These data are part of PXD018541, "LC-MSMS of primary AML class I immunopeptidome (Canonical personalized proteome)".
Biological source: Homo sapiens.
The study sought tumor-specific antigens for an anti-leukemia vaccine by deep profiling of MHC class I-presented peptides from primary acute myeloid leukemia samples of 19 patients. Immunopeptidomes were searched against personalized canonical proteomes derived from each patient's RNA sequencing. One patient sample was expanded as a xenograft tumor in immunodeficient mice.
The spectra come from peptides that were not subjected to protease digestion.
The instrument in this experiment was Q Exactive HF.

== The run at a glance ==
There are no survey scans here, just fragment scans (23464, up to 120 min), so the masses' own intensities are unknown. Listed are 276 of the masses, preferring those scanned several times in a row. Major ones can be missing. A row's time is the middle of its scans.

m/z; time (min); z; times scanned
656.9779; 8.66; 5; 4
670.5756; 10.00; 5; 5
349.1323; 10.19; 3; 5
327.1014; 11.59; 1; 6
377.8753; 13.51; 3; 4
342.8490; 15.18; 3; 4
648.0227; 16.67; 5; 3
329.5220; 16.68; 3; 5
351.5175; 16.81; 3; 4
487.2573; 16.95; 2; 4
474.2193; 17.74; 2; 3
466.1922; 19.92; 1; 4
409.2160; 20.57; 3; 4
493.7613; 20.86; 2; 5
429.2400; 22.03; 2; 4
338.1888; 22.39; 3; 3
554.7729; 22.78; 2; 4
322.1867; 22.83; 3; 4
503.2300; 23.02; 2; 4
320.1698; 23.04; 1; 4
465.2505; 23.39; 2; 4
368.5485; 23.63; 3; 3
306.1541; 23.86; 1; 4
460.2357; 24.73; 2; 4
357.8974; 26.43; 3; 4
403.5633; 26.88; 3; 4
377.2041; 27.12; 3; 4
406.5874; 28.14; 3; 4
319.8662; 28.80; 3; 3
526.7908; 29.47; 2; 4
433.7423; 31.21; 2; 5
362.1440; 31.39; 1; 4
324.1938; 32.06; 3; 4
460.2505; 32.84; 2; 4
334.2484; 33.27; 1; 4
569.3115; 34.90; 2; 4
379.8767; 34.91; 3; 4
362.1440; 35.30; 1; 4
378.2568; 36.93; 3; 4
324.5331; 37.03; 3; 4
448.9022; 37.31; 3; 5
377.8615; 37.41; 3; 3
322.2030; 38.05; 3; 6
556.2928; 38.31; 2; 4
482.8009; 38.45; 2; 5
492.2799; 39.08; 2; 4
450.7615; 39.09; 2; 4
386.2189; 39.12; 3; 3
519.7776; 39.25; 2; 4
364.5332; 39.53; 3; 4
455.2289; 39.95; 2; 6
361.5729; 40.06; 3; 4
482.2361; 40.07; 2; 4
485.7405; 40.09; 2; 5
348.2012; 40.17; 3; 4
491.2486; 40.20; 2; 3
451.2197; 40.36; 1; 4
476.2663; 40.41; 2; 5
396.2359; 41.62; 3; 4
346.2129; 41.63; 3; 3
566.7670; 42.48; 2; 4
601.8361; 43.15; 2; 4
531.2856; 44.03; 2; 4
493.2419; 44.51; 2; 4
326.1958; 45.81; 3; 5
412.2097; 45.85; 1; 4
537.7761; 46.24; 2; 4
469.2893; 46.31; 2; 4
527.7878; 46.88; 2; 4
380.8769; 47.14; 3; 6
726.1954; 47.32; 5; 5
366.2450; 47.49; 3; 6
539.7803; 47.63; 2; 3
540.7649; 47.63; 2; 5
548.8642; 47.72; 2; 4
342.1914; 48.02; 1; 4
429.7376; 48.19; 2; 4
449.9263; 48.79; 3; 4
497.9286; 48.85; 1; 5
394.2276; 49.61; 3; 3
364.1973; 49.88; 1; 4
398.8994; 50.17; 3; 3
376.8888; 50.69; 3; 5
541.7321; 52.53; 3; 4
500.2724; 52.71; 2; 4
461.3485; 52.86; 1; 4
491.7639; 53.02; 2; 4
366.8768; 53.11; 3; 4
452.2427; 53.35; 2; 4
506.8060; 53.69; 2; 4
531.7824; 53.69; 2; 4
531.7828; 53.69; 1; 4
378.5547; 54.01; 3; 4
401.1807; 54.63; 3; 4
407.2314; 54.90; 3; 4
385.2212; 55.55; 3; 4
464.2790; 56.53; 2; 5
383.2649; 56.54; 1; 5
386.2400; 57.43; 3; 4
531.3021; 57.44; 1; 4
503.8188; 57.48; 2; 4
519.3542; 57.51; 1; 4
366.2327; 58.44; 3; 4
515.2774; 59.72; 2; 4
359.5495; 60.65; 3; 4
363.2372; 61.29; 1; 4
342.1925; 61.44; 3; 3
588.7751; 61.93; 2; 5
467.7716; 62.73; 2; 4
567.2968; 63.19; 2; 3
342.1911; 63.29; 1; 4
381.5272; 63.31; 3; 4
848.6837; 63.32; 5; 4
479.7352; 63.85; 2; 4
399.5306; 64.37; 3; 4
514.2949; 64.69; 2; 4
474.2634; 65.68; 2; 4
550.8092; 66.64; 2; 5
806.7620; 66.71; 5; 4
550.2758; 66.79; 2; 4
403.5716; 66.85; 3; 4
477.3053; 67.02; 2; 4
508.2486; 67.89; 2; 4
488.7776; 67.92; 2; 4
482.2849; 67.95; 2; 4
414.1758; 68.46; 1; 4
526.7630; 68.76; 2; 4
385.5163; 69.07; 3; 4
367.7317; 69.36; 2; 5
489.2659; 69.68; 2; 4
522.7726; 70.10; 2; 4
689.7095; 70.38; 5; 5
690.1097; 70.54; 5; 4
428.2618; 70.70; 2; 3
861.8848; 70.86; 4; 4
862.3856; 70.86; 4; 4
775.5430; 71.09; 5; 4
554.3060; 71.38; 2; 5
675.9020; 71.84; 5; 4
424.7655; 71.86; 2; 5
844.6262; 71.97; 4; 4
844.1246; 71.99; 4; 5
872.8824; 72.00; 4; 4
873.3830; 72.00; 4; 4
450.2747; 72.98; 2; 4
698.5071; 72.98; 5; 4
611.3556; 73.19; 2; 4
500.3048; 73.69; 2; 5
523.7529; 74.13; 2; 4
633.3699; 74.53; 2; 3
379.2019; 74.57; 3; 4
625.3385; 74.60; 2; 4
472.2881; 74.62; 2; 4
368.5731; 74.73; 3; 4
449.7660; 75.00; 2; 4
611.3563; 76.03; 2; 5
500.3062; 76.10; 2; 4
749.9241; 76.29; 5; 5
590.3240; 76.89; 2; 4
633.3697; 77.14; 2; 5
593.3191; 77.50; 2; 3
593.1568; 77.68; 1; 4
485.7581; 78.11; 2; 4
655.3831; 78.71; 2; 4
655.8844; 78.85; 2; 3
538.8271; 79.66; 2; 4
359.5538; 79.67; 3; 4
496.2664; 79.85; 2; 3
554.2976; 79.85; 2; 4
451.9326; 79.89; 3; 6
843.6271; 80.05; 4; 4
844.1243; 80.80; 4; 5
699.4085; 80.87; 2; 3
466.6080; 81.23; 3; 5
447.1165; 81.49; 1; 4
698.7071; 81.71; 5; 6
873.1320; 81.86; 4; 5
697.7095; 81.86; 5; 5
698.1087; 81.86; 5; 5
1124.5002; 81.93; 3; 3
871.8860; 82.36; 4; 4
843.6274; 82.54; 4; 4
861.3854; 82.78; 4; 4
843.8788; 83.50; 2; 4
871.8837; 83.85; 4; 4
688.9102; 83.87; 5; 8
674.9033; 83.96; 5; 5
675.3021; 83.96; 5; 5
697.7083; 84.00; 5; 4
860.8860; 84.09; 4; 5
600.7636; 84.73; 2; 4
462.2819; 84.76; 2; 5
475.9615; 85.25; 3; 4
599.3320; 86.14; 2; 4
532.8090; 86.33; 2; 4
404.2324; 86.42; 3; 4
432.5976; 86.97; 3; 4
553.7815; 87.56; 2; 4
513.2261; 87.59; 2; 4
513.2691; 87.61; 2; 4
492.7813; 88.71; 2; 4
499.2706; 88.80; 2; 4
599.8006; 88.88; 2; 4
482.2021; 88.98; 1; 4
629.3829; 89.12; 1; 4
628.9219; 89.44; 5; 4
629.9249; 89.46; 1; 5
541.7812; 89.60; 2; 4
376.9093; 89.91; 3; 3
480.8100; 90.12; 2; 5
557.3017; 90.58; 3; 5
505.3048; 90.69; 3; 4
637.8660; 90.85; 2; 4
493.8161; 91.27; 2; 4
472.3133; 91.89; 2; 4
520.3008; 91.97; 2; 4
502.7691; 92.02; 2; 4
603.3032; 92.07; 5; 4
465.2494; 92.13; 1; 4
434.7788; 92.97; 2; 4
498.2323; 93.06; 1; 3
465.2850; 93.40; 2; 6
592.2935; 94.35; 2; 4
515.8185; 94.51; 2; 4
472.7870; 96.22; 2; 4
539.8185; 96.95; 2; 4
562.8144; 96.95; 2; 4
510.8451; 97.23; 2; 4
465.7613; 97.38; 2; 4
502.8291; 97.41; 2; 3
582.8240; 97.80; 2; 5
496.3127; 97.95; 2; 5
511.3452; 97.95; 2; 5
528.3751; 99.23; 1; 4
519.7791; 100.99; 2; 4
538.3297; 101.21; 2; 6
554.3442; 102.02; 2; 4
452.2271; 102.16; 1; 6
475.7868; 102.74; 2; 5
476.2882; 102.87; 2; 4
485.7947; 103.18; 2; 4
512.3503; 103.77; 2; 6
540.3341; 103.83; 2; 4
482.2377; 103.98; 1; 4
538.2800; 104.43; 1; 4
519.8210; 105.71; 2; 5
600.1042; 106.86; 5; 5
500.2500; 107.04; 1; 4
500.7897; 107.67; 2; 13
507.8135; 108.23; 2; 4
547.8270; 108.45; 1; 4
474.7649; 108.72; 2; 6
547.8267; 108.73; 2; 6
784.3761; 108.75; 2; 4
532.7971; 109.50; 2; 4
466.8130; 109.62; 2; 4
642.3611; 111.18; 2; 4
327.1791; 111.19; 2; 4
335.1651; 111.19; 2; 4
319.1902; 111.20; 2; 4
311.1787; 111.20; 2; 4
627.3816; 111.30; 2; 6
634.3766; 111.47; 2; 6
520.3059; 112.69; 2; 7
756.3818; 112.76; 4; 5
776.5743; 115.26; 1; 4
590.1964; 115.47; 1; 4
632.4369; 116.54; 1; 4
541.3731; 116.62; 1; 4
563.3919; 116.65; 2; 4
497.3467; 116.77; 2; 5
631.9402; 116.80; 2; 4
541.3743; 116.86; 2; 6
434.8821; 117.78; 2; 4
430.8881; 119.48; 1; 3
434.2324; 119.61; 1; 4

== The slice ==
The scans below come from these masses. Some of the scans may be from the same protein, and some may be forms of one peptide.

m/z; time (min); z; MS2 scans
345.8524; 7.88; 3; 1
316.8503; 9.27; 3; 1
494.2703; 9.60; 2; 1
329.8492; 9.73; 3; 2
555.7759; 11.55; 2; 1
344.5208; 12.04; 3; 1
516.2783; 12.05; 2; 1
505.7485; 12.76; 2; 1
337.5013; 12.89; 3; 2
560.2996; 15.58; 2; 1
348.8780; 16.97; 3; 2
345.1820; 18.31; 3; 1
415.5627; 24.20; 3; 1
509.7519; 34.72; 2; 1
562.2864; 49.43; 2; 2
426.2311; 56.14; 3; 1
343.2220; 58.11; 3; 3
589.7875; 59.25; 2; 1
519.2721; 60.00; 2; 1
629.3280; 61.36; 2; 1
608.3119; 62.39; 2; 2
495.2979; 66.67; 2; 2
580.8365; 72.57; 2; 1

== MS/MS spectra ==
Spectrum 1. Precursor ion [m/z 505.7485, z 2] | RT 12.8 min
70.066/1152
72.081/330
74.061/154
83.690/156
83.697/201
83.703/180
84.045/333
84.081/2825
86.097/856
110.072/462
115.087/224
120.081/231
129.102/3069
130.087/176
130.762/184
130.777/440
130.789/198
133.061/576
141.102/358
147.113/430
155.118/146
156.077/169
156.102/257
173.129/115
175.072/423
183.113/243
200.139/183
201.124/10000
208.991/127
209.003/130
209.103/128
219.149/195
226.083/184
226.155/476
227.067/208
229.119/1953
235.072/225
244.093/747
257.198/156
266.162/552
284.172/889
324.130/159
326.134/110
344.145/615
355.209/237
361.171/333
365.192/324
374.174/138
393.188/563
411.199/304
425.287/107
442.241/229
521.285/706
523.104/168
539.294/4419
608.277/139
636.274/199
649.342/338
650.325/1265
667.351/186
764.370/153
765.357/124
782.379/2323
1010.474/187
Match: DIDQPSAHK
ID confidence: 99%
Lower-ranked matches: none
Protein: Cleavage and polyadenylation specificity factor subunit 2 (CPSF2, Q9P2I0)
Peak identities: 147.113 [y1] | 284.172 [y2] | 355.209 [y3] | 442.241 [y4] | 539.294 [y5] | 667.351 [y6] | 782.379 [y7] | 229.119 [b2] | 344.145 [b3] | 129.102 [y1-H2O] | 130.087 [y1-NH3] | 266.162 [y2-H2O] | 521.285 [y5-H2O] | 649.342 [y6-H2O] | 650.325 [y6-NH3] | 764.370 [y7-H2O] | 765.357 [y7-NH3] | 326.134 [b3-H2O] | 201.124 [a2] | 209.103 [int. AH] | 244.093 [int. DQ] | 393.188 [int. PSAH] | 70.066 [imm(P)] | 84.045 [imm(Q-NH3)] | 84.081 [imm(K-NH3)] | 86.097 [imm(L/I)] | 110.072 [imm(H)]

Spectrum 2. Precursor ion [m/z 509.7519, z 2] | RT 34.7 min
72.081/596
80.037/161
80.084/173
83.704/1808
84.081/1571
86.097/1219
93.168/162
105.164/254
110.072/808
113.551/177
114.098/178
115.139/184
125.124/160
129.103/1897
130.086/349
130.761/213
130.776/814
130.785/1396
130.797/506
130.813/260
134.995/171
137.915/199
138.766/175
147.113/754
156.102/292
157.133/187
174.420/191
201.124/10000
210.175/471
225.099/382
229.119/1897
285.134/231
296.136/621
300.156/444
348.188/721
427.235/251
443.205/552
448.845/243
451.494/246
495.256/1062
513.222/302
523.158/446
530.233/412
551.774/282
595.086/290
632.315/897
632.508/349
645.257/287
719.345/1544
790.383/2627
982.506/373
Match: DIASHFSNK
ID confidence: 99%
Lower-ranked matches: none
Protein: Activity-dependent neuroprotector homeobox protein (ADNP, Q9H2P0)
Peak identities: 147.113 [y1] | 348.188 [y3] | 495.256 [y4] | 632.315 [y5] | 719.345 [y6] | 790.383 [y7] | 229.119 [b2] | 300.156 [b3] | 129.103 [y1-H2O] | 130.086 [y1-NH3] | 201.124 [a2] | 225.099 [int. SH] | 285.134 [int. HF] | 296.136 [int. ASH] | 443.205 [int. ASHF] | 84.081 [imm(K-NH3)] | 86.097 [imm(L/I)] | 110.072 [imm(H)]

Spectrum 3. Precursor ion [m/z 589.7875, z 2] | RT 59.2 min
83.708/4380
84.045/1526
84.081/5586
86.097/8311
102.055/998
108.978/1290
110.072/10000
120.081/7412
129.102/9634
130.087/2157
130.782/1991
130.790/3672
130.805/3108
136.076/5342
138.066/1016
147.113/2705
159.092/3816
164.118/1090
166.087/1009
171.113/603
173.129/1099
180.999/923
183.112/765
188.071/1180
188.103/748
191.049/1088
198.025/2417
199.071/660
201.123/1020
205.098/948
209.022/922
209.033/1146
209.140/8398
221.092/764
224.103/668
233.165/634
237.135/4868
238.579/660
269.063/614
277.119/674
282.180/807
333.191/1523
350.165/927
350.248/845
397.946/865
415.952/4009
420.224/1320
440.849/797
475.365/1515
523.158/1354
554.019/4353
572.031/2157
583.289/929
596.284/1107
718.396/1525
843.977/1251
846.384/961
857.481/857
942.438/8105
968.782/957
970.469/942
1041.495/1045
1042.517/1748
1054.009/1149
Match: HVMEVYSWK
ID confidence: 99%
Lower-ranked matches: none
Protein: Cytoplasmic FMR1-interacting protein 1 (CYFIP1, Q7L576) (or a close relative)
Peak identities: 147.113 [y1] | 333.191 [y2] | 420.224 [y3] | 583.289 [y4] | 942.438 [y7] | 1041.495 [y8] | 237.135 [b2] | 596.284 [b5] | 846.384 [b7] | 129.102 [y1-H2O] | 130.087 [y1-NH3] | 350.165 [b3-H2O] | 209.140 [a2] | 84.045 [imm(E-H2O)] | 84.081 [imm(K-NH3)] | 102.055 [imm(E)] | 110.072 [imm(H)] | 136.076 [imm(Y)] | 159.092 [imm(W)]

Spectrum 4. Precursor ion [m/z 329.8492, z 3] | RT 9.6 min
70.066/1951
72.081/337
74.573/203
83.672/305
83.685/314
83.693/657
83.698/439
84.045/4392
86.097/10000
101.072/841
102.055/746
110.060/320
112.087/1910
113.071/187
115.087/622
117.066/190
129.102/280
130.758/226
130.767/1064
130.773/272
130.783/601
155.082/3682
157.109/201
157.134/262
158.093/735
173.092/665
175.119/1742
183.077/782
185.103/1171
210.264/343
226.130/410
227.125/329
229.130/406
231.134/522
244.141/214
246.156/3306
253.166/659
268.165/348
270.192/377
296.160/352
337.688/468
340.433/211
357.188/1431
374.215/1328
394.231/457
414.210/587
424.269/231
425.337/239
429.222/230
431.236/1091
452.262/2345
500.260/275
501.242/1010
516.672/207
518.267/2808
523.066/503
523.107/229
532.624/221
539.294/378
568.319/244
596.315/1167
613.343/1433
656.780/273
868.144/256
Match: EALRSGQAR
ID confidence: 99%
Lower-ranked matches: none
Protein: OCIA domain-containing protein 1 (OCIAD1, Q9NX40)
Peak identities: 175.119 [y1] | 246.156 [y2] | 374.215 [y3] | 431.236 [y4] | 518.267 [y5] | 337.688 [y6(2+)] | 394.231 [y7(2+)] | 157.109 [y1-H2O] | 158.093 [y1-NH3] | 229.130 [y2-NH3] | 357.188 [y3-NH3] | 414.210 [y4-NH3] | 500.260 [y5-H2O] | 501.242 [y5-NH3] | 183.077 [b2-H2O] | 296.160 [b3-H2O] | 452.262 [b4-H2O] | 227.125 [b4-NH3(2+)] | 539.294 [b5-H2O] | 596.315 [b6-H2O] | 102.055 [a1] | 173.092 [a2] | 226.130 [int. RS-H2O] | 244.141 [int. RS] | 270.192 [int. LR] | 429.222 [int. RSGQ] | 84.045 [imm(E-H2O)] | 86.097 [imm(L/I)] | 101.072 [imm(Q)] | 112.087 [imm(R-NH3)]

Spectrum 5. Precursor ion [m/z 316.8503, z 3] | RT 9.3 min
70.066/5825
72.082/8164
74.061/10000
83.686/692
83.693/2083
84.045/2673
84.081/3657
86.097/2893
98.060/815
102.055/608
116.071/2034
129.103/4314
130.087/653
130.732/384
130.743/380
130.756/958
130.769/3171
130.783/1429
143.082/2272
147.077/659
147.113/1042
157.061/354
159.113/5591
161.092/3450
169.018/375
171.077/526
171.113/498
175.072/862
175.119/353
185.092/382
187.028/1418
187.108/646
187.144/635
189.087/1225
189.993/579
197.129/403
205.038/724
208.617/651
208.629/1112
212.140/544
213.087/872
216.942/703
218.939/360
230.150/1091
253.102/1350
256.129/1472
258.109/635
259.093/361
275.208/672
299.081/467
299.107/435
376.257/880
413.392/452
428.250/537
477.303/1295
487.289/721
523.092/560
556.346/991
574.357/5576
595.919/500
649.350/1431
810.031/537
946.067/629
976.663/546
Match: TSSVPTTKK
ID confidence: 99%
Lower-ranked matches: none
Protein: Helicase-like transcription factor (HLTF, Q14527)
Peak identities: 147.113 [y1] | 74.061 [y1(2+)] | 275.208 [y2] | 376.257 [y3] | 477.303 [y4] | 574.357 [y5] | 189.087 [b2] | 129.103 [y1-H2O] | 130.087 [y1-NH3] | 230.150 [y4-H2O(2+)] | 556.346 [y5-H2O] | 171.077 [b2-H2O] | 258.109 [b3-H2O] | 161.092 [a2] | 147.077 [int. SS-CO] | 157.061 [int. SS-H2O] | 159.113 [int. SV-CO] | 175.072 [int. SS] | 187.108 [int. SV] | 197.129 [int. VP] | 428.250 [int. PTTK] | 70.066 [imm(P)] | 72.082 [imm(V)] | 84.081 [imm(K-NH3)]

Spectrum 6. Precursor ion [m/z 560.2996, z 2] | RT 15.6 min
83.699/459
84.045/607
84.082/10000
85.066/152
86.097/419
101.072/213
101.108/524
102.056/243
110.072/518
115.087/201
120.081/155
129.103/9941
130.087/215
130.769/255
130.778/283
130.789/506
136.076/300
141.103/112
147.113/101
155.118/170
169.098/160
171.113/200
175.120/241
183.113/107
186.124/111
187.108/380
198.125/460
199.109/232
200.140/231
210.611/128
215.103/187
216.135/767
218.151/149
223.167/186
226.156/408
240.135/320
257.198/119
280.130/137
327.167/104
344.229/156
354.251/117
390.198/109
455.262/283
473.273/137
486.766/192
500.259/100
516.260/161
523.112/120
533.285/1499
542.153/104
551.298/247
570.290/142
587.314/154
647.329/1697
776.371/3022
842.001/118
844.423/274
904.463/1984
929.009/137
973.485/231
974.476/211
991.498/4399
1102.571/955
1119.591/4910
Match: KSKENPRNF
ID confidence: 99%
Lower-ranked matches: none
Protein: Transgelin-2 (TAGLN2, P37802)
Peak identities: 280.130 [y2] | 533.285 [y4] | 647.329 [y5] | 776.371 [y6] | 904.463 [y7] | 991.498 [y8] | 216.135 [b2] | 344.229 [b3] | 473.273 [b4] | 587.314 [b5] | 516.260 [y4-NH3] | 973.485 [y8-H2O] | 974.476 [y8-NH3] | 198.125 [b2-H2O] | 199.109 [b2-NH3] | 455.262 [b4-H2O] | 570.290 [b5-NH3] | 101.108 [a1] | 551.298 [precursor-H2O(2+)] | 1119.591 [precursor] | 84.045 [imm(E-H2O)] | 84.082 [imm(K-NH3)] | 102.056 [imm(E)] | 120.081 [imm(F)]

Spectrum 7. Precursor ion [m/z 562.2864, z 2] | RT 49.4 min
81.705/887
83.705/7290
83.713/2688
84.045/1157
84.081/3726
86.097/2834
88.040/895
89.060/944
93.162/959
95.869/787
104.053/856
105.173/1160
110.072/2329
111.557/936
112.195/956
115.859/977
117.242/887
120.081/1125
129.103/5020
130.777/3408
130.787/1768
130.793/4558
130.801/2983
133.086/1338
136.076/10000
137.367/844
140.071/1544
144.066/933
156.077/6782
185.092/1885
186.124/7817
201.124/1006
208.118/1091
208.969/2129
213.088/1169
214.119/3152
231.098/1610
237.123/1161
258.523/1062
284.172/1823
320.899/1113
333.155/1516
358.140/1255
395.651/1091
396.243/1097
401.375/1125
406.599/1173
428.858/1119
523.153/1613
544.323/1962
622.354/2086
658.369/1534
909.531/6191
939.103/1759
Match: none found

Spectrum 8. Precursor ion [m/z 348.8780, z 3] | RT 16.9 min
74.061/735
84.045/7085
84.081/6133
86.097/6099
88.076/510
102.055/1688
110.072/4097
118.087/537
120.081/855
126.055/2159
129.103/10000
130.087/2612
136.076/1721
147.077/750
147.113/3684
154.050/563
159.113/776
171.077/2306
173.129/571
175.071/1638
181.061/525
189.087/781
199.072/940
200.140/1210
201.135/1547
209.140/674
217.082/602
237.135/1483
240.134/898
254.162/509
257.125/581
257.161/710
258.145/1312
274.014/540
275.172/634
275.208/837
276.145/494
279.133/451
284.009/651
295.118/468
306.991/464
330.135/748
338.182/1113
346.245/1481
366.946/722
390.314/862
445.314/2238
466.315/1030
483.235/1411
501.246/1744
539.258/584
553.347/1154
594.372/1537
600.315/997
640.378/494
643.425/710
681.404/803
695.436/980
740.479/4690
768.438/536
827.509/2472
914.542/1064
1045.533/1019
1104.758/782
Match: HVTYVVAKK
ID confidence: 99%
Lower-ranked matches: none
Protein: pre-rRNA 2'-O-ribose RNA methyltransferase FTSJ3 (FTSJ3, Q8IY81)
Peak identities: 147.113 [y1] | 74.061 [y1(2+)] | 275.208 [y2] | 346.245 [y3] | 445.314 [y4] | 237.135 [b2] | 338.182 [b3] | 501.246 [b4] | 600.315 [b5] | 129.103 [y1-H2O] | 130.087 [y1-NH3] | 483.235 [b4-H2O] | 209.140 [a2] | 84.081 [imm(K-NH3)] | 110.072 [imm(H)] | 136.076 [imm(Y)]
Probably co-isolated: ESSPRVIQK, charge 3, m/z 348.53; its peaks: 217.082 [b2] | 275.172 [y2] | 643.425 [y5] | 740.479 [y6] | 827.509 [y7] | 914.542 [y8]

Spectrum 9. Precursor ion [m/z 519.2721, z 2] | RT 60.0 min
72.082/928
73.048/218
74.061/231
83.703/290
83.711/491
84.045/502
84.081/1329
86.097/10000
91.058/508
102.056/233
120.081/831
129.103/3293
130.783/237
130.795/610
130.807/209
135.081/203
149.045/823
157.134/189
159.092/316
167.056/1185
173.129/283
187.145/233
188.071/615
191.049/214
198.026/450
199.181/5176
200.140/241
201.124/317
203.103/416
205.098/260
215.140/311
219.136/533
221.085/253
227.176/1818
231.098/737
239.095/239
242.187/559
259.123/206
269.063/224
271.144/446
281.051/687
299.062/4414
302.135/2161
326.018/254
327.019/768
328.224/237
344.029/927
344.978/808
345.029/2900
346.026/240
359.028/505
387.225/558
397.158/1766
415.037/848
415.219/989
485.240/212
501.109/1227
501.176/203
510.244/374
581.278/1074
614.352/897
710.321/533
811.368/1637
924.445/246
Match: no reliable match

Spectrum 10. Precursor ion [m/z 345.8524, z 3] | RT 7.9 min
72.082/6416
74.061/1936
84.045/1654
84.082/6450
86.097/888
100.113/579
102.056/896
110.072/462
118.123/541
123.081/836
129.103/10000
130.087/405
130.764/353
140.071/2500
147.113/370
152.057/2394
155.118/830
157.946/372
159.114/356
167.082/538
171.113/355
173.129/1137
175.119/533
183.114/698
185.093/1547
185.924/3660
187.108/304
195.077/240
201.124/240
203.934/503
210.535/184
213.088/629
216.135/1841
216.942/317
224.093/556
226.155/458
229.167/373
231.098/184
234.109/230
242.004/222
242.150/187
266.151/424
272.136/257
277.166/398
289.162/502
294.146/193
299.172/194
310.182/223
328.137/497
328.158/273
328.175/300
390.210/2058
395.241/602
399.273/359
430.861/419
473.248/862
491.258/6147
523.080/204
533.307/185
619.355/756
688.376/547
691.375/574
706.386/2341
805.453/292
Match: ETVSKTTNR
ID confidence: 99%
Lower-ranked matches: none
Protein: MAP7 domain-containing protein 3 (MAP7D3, Q8IWC1)
Peak identities: 175.119 [y1] | 289.162 [y2] | 390.210 [y3] | 491.258 [y4] | 619.355 [y5] | 310.182 [y5(2+)] | 706.386 [y6] | 805.453 [y7] | 231.098 [b2] | 272.136 [y2-NH3] | 473.248 [y4-H2O] | 688.376 [y6-H2O] | 213.088 [b2-H2O] | 102.056 [a1] | 72.082 [imm(V)] | 74.061 [imm(T)] | 84.045 [imm(E-H2O)] | 84.082 [imm(K-NH3)]

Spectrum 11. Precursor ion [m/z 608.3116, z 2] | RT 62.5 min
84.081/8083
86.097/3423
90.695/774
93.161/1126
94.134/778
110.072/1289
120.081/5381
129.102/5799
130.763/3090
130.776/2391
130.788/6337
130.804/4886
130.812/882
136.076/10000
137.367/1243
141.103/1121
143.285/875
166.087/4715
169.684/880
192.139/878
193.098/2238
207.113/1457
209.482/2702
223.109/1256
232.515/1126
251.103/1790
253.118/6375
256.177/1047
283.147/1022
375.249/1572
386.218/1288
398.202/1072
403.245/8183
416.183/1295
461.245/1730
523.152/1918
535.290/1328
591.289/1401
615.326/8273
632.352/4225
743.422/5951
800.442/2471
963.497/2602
Match: RVFPDKGYSF
ID confidence: 99%
Lower-ranked matches: none
Protein: Cytotoxic granule associated RNA binding protein TIA1 (TIA1, P31483)
Peak identities: 166.087 [y1] | 253.118 [y2] | 416.183 [y3] | 256.177 [b2] | 403.245 [b3] | 615.326 [b5] | 743.422 [b6] | 800.442 [b7] | 963.497 [b8] | 386.218 [b3-NH3] | 375.249 [a3] | 223.109 [int. YS-CO] | 251.103 [int. YS] | 398.202 [int. PDKG] | 84.081 [imm(K-NH3)] | 120.081 [imm(F)] | 136.076 [imm(Y)]

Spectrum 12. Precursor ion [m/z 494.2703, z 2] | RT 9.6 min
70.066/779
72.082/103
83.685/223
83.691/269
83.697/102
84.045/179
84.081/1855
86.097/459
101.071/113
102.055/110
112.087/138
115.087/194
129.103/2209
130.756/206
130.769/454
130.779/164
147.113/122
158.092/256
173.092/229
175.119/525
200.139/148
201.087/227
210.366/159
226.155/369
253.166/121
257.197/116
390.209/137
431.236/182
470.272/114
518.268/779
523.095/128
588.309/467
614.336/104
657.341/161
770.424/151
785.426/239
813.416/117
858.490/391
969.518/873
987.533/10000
The same neutral mass as scan 4, at another charge and at about the same time. The peaks in common include scan 4's y1, y4 and y5.
Match: EALRSGQAR
ID confidence: 99%
Lower-ranked matches: none
Protein: OCIA domain-containing protein 1 (OCIAD1, Q9NX40)
Peak identities: 175.119 [y1] | 431.236 [y4] | 518.268 [y5] | 858.490 [y8] | 201.087 [b2] | 470.272 [b4] | 813.416 [b8] | 158.092 [y1-NH3] | 657.341 [y6-NH3] | 770.424 [y7-NH3] | 102.055 [a1] | 173.092 [a2] | 785.426 [a8] | 987.533 [precursor] | 84.045 [imm(E-H2O)] | 86.097 [imm(L/I)] | 101.071 [imm(Q)] | 112.087 [imm(R-NH3)]

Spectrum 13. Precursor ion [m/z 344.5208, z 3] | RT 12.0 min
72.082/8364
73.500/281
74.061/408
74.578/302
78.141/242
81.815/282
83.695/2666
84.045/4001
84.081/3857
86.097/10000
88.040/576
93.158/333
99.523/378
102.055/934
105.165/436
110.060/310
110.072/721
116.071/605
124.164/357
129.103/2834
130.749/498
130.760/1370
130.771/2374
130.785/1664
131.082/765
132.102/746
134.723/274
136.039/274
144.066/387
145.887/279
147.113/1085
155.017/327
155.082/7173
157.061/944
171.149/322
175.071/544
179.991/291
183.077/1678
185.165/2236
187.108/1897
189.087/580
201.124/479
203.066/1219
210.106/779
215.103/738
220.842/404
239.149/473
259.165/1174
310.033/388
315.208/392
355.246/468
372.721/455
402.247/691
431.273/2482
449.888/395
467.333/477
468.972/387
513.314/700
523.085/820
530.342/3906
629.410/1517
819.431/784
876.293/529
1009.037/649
Match: EASDVVRQK
ID confidence: 99%
Lower-ranked matches: none
Protein: Enhancer of polycomb homolog 2 (EPC2, Q52LR7)
Peak identities: 147.113 [y1] | 74.061 [y1(2+)] | 431.273 [y3] | 530.342 [y4] | 629.410 [y5] | 315.208 [y5(2+)] | 372.721 [y6(2+)] | 129.103 [y1-H2O] | 513.314 [y4-NH3] | 183.077 [b2-H2O] | 102.055 [a1] | 355.246 [int. VVR] | 72.082 [imm(V)] | 84.045 [imm(E-H2O)] | 84.081 [imm(K-NH3)] | 88.040 [imm(D)]

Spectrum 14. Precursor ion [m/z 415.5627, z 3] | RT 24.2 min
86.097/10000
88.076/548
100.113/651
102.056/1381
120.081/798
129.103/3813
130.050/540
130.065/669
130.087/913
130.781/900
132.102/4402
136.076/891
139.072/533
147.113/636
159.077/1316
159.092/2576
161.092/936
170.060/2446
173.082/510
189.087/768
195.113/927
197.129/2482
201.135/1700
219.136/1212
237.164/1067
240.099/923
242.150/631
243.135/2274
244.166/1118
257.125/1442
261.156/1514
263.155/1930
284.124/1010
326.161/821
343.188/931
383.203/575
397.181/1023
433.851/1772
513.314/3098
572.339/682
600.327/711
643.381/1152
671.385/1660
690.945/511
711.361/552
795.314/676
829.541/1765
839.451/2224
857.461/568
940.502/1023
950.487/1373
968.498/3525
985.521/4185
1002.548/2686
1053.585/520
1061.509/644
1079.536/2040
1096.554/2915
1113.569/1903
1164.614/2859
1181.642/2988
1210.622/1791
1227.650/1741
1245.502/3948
Match: WRKEKEQQL
ID confidence: 99%
Lower-ranked matches: none
Protein: Arginine/serine-rich protein PNISR (PNISR, Q8TF01)
Peak identities: 132.102 [y1] | 343.188 [b2] | 600.327 [b4] | 857.461 [b6] | 985.521 [b7] | 1113.569 [b8] | 242.150 [y2-H2O] | 243.135 [y2-NH3] | 326.161 [b2-NH3] | 839.451 [b6-H2O] | 968.498 [b7-NH3] | 1096.554 [b8-NH3] | 86.097 [imm(L/I)] | 102.056 [imm(E)] | 159.092 [imm(W)]

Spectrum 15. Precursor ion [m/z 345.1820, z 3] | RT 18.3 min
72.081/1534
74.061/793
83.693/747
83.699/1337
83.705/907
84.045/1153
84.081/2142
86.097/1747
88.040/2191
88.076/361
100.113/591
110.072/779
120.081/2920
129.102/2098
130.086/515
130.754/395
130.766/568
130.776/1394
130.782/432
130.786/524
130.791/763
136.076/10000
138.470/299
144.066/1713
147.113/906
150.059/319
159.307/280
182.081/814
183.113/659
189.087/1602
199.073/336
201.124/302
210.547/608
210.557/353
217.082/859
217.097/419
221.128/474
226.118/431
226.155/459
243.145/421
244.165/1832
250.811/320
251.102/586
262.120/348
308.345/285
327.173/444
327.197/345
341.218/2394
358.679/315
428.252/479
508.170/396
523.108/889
Match: DTFNKSPPK
ID confidence: 99%
Lower-ranked matches: none
Protein: KICSTOR complex protein kaptin (KPTN, Q9Y664)
Peak identities: 147.113 [y1] | 74.061 [y1(2+)] | 244.165 [y2] | 341.218 [y3] | 428.252 [y4] | 217.082 [b2] | 129.102 [y1-H2O] | 130.086 [y1-NH3] | 226.155 [y2-H2O] | 199.073 [b2-H2O] | 88.040 [a1] | 189.087 [a2] | 84.081 [imm(K-NH3)] | 120.081 [imm(F)]

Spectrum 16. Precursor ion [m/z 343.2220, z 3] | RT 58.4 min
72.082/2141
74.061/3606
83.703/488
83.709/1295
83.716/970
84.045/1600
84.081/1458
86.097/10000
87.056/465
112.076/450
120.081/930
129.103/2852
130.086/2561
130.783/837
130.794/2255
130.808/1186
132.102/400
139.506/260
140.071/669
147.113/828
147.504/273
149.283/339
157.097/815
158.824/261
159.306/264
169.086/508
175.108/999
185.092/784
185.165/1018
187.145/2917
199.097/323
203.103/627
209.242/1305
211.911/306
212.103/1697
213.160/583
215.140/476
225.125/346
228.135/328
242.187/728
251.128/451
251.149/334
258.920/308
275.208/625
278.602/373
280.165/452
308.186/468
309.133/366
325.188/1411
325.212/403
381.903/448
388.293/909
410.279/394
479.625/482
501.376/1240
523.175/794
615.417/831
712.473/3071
Match: TTLPNILKK
ID confidence: 99%
Lower-ranked matches: none
Protein: Phospholipase B1, membrane-associated (PLB1, Q6P1J6)
Peak identities: 147.113 [y1] | 74.061 [y1(2+)] | 275.208 [y2] | 388.293 [y3] | 501.376 [y4] | 615.417 [y5] | 712.473 [y6] | 203.103 [b2] | 129.103 [y1-H2O] | 130.086 [y1-NH3] | 185.092 [b2-H2O] | 175.108 [a2] | 187.145 [int. TL-CO] | 212.103 [int. PN] | 215.140 [int. TL] | 228.135 [int. NI] | 242.187 [int. LK] | 325.188 [int. LPN] | 84.081 [imm(K-NH3)] | 86.097 [imm(L/I)] | 87.056 [imm(N)]

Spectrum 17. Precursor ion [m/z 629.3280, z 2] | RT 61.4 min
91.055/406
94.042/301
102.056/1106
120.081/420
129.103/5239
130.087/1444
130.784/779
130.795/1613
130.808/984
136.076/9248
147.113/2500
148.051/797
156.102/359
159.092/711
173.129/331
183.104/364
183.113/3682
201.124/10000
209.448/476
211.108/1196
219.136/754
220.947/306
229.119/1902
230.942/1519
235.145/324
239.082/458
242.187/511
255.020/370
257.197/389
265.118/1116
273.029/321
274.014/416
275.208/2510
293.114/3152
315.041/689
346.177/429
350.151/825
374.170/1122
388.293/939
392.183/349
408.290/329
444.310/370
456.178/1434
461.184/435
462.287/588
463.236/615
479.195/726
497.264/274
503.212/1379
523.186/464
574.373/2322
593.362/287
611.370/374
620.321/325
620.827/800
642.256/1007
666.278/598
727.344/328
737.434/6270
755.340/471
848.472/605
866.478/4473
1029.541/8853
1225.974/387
Match: EVYEYWIKK
ID confidence: 99%
Lower-ranked matches: none
Protein: Enhancer of polycomb homolog 1 (EPC1, Q9H2F5)
Peak identities: 147.113 [y1] | 275.208 [y2] | 388.293 [y3] | 574.373 [y4] | 737.434 [y5] | 866.478 [y6] | 1029.541 [y7] | 229.119 [b2] | 392.183 [b3] | 129.103 [y1-H2O] | 130.087 [y1-NH3] | 257.197 [y2-H2O] | 848.472 [y6-H2O] | 211.108 [b2-H2O] | 374.170 [b3-H2O] | 503.212 [b4-H2O] | 666.278 [b5-H2O] | 102.056 [a1] | 201.124 [a2] | 620.321 [precursor-H2O(2+)] | 242.187 [int. IK] | 265.118 [int. YE-CO] | 293.114 [int. YE] | 350.151 [int. YW] | 456.178 [int. YEY] | 461.184 [int. EYW-H2O] | 463.236 [int. YWI] | 479.195 [int. EYW] | 642.256 [int. YEYW] | 136.076 [imm(Y)] | 159.092 [imm(W)]

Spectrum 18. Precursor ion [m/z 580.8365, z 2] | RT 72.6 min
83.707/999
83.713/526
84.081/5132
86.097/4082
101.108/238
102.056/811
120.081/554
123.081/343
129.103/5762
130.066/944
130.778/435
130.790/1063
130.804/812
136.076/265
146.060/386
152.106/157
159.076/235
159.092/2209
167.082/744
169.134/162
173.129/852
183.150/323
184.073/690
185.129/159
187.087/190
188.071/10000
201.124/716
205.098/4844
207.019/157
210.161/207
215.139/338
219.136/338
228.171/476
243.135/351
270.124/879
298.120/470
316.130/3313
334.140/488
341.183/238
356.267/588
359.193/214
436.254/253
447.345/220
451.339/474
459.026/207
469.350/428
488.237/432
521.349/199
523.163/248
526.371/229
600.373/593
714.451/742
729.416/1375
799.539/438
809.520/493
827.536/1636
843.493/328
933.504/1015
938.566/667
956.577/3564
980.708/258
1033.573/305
Match: KVKIGTSLEW
ID confidence: 99%
Lower-ranked matches: none
Protein: Tyrosine-protein phosphatase non-receptor type 22 (PTPN22, Q9Y2R2)
Peak identities: 205.098 [y1] | 334.140 [y2] | 933.504 [y8] | 228.171 [b2] | 356.267 [b3] | 469.350 [b4] | 526.371 [b5] | 714.451 [b7] | 827.536 [b8] | 956.577 [b9] | 187.087 [y1-H2O] | 316.130 [y2-H2O] | 210.161 [b2-H2O] | 451.339 [b4-H2O] | 809.520 [b8-H2O] | 938.566 [b9-H2O] | 101.108 [a1] | 799.539 [a8] | 359.193 [int. IGTS] | 84.081 [imm(K-NH3)] | 86.097 [imm(L/I)] | 102.056 [imm(E)] | 159.092 [imm(W)]

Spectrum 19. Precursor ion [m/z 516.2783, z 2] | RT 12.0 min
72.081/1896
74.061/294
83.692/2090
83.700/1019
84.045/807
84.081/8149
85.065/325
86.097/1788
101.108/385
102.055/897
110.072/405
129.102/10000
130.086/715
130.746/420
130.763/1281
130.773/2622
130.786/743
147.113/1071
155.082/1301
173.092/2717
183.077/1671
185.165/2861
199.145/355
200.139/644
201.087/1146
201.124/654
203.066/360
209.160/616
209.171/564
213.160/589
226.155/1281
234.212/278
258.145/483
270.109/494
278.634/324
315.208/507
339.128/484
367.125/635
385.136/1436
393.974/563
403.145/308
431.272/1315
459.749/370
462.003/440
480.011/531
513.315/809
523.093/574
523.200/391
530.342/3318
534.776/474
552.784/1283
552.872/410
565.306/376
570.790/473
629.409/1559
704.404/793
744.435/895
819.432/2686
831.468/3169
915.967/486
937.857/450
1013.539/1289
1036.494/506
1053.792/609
Same neutral mass as scan 13, in a different charge state and at about the same time. Recurring here: scan 13's y1, y3, y4, y5 and y5(2+).
Match: EASDVVRQK
ID confidence: 99%
Lower-ranked matches: none
Protein: Enhancer of polycomb homolog 2 (EPC2, Q52LR7)
Peak identities: 147.113 [y1] | 431.272 [y3] | 530.342 [y4] | 629.409 [y5] | 315.208 [y5(2+)] | 744.435 [y6] | 831.468 [y7] | 201.087 [b2] | 403.145 [b4] | 129.102 [y1-H2O] | 130.086 [y1-NH3] | 258.145 [y2-NH3] | 513.315 [y4-NH3] | 183.077 [b2-H2O] | 270.109 [b3-H2O] | 385.136 [b4-H2O] | 102.055 [a1] | 173.092 [a2] | 72.081 [imm(V)] | 84.045 [imm(E-H2O)] | 84.081 [imm(K-NH3)] | 101.108 [imm(K)]

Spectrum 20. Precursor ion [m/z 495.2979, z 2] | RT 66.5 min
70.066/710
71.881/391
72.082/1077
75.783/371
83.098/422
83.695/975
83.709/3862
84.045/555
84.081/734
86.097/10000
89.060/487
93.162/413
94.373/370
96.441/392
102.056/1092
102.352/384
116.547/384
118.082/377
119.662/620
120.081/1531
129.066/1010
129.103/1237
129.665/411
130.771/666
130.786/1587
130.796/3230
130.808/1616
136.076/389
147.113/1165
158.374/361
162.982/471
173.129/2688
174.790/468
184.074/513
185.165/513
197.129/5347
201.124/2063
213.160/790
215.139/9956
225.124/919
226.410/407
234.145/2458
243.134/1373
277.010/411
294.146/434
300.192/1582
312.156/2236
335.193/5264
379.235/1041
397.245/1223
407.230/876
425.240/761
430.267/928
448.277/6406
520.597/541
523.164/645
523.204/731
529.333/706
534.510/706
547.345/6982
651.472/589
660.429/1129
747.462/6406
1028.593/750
Match: EISLVLTSK
ID confidence: 99%
Lower-ranked matches: none
Protein: Ras GTPase-activating-like protein IQGAP2 (IQGAP2, Q13576)
Peak identities: 147.113 [y1] | 234.145 [y2] | 335.193 [y3] | 448.277 [y4] | 547.345 [y5] | 660.429 [y6] | 747.462 [y7] | 243.134 [b2] | 129.103 [y1-H2O] | 430.267 [y4-H2O] | 529.333 [y5-H2O] | 225.124 [b2-H2O] | 312.156 [b3-H2O] | 425.240 [b4-H2O] | 102.056 [a1] | 215.139 [a2] | 173.129 [int. IS-CO] | 185.165 [int. LV-CO] | 201.124 [int. IS] | 213.160 [int. LV] | 300.192 [int. SLV] | 72.082 [imm(V)] | 84.045 [imm(E-H2O)] | 84.081 [imm(K-NH3)] | 86.097 [imm(L/I)]

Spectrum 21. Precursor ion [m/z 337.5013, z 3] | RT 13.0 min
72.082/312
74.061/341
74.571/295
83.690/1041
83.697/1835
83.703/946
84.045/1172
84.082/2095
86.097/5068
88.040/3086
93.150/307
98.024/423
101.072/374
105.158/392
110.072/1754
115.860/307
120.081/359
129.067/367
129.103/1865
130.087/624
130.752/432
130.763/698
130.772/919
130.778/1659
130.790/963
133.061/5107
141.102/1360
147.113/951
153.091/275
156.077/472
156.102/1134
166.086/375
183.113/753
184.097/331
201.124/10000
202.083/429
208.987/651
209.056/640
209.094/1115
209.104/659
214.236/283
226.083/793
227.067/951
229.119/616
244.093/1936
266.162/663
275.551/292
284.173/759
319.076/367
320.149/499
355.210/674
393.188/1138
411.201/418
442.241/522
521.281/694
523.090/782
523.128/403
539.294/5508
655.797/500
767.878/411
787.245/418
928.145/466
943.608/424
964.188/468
The same neutral mass as scan 1, in a different charge state and at about the same time. Recurring here: scan 1's b2, y1, y2, y3, y4 and y5.
Match: DIDQPSAHK
ID confidence: 99%
Lower-ranked matches: none
Protein: Cleavage and polyadenylation specificity factor subunit 2 (CPSF2, Q9P2I0)
Peak identities: 147.113 [y1] | 74.061 [y1(2+)] | 284.173 [y2] | 355.210 [y3] | 442.241 [y4] | 539.294 [y5] | 229.119 [b2] | 129.103 [y1-H2O] | 130.087 [y1-NH3] | 266.162 [y2-H2O] | 521.281 [y5-H2O] | 88.040 [a1] | 201.124 [a2] | 209.104 [int. AH] | 244.093 [int. DQ] | 393.188 [int. PSAH] | 84.045 [imm(Q-NH3)] | 84.082 [imm(K-NH3)] | 86.097 [imm(L/I)] | 101.072 [imm(Q)] | 110.072 [imm(H)]

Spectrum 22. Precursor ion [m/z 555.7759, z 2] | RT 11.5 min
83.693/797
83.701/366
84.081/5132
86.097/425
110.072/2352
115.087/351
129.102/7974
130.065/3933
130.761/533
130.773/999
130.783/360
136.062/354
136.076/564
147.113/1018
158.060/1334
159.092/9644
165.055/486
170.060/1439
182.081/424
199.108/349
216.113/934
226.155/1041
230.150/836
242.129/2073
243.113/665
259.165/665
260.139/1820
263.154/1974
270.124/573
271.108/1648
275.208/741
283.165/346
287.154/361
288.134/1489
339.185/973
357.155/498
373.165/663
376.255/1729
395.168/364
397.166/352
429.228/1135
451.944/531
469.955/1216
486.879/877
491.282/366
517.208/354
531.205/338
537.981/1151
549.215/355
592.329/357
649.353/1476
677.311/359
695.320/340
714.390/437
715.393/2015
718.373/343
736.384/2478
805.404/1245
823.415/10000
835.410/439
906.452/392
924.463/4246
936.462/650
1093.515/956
Match: WTSSGTDTKK
ID confidence: 99%
Lower-ranked matches: none
Protein: T-cell surface protein tactile (CD96, P40200)
Peak identities: 147.113 [y1] | 275.208 [y2] | 376.255 [y3] | 491.282 [y4] | 592.329 [y5] | 649.353 [y6] | 736.384 [y7] | 823.415 [y8] | 924.463 [y9] | 288.134 [b2] | 129.102 [y1-H2O] | 718.373 [y7-H2O] | 805.404 [y8-H2O] | 906.452 [y9-H2O] | 270.124 [b2-H2O] | 357.155 [b3-H2O] | 260.139 [a2] | 230.150 [int. TK] | 84.081 [imm(K-NH3)] | 159.092 [imm(W)]

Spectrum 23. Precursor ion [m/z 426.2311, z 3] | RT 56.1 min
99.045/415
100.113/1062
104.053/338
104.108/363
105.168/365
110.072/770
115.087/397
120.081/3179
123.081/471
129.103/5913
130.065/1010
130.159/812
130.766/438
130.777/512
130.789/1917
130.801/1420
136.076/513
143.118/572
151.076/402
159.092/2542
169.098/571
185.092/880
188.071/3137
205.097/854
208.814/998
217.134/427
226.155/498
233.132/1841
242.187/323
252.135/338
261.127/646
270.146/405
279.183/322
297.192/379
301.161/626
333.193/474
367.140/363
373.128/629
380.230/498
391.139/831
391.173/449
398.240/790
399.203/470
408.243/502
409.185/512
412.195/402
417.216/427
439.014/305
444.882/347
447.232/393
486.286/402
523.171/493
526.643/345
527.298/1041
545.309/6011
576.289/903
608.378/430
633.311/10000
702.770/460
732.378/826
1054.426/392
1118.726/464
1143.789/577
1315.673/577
Match: KPATFVGSRQW
ID confidence: 99%
Lower-ranked matches: none
Protein: Ufm1-specific protease 2 (UFSP2, Q9NUQ7)
Peak identities: 205.097 [y1] | 576.289 [y4] | 633.311 [y5] | 732.378 [y6] | 226.155 [b2] | 297.192 [b3] | 398.240 [b4] | 545.309 [b5] | 279.183 [b3-H2O] | 380.230 [b4-H2O] | 527.298 [b5-H2O] | 169.098 [int. PA] | 252.135 [int. PAT-H2O] | 270.146 [int. PAT] | 301.161 [int. GSR] | 417.216 [int. PATF] | 120.081 [imm(F)] | 159.092 [imm(W)]

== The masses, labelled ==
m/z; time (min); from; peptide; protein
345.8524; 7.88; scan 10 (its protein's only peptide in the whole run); ETVSKTTNR; MAP7D3 (rests on one peptide)
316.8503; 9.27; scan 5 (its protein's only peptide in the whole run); TSSVPTTKK; HLTF (rests on one peptide)
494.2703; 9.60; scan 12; EALRSGQAR; OCIAD1
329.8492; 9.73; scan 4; EALRSGQAR; OCIAD1
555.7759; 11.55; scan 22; WTSSGTDTKK; CD96
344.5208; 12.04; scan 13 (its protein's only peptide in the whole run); EASDVVRQK; EPC2 (rests on one peptide)
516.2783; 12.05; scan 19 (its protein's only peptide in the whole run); EASDVVRQK; EPC2 (rests on one peptide)
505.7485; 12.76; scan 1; DIDQPSAHK; CPSF2
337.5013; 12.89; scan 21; DIDQPSAHK; CPSF2
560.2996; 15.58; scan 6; KSKENPRNF; TAGLN2
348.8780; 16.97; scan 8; HVTYVVAKK; FTSJ3
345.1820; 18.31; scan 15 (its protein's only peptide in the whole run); DTFNKSPPK; KPTN (rests on one peptide)
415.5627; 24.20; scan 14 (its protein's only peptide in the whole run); WRKEKEQQL; PNISR (rests on one peptide)
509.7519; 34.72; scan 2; DIASHFSNK; ADNP
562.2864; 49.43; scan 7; unknown; -
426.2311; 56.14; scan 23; KPATFVGSRQW; UFSP2
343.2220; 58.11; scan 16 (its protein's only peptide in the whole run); TTLPNILKK; PLB1 (rests on one peptide)
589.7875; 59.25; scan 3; HVMEVYSWK; CYFIP1 (or a close relative)
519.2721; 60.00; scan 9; unknown; -
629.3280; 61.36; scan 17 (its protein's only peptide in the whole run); EVYEYWIKK; EPC1 (rests on one peptide)
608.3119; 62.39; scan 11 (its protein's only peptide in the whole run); RVFPDKGYSF; TIA1 (rests on one peptide)
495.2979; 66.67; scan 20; EISLVLTSK; IQGAP2
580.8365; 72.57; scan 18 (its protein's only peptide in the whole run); KVKIGTSLEW; PTPN22 (rests on one peptide)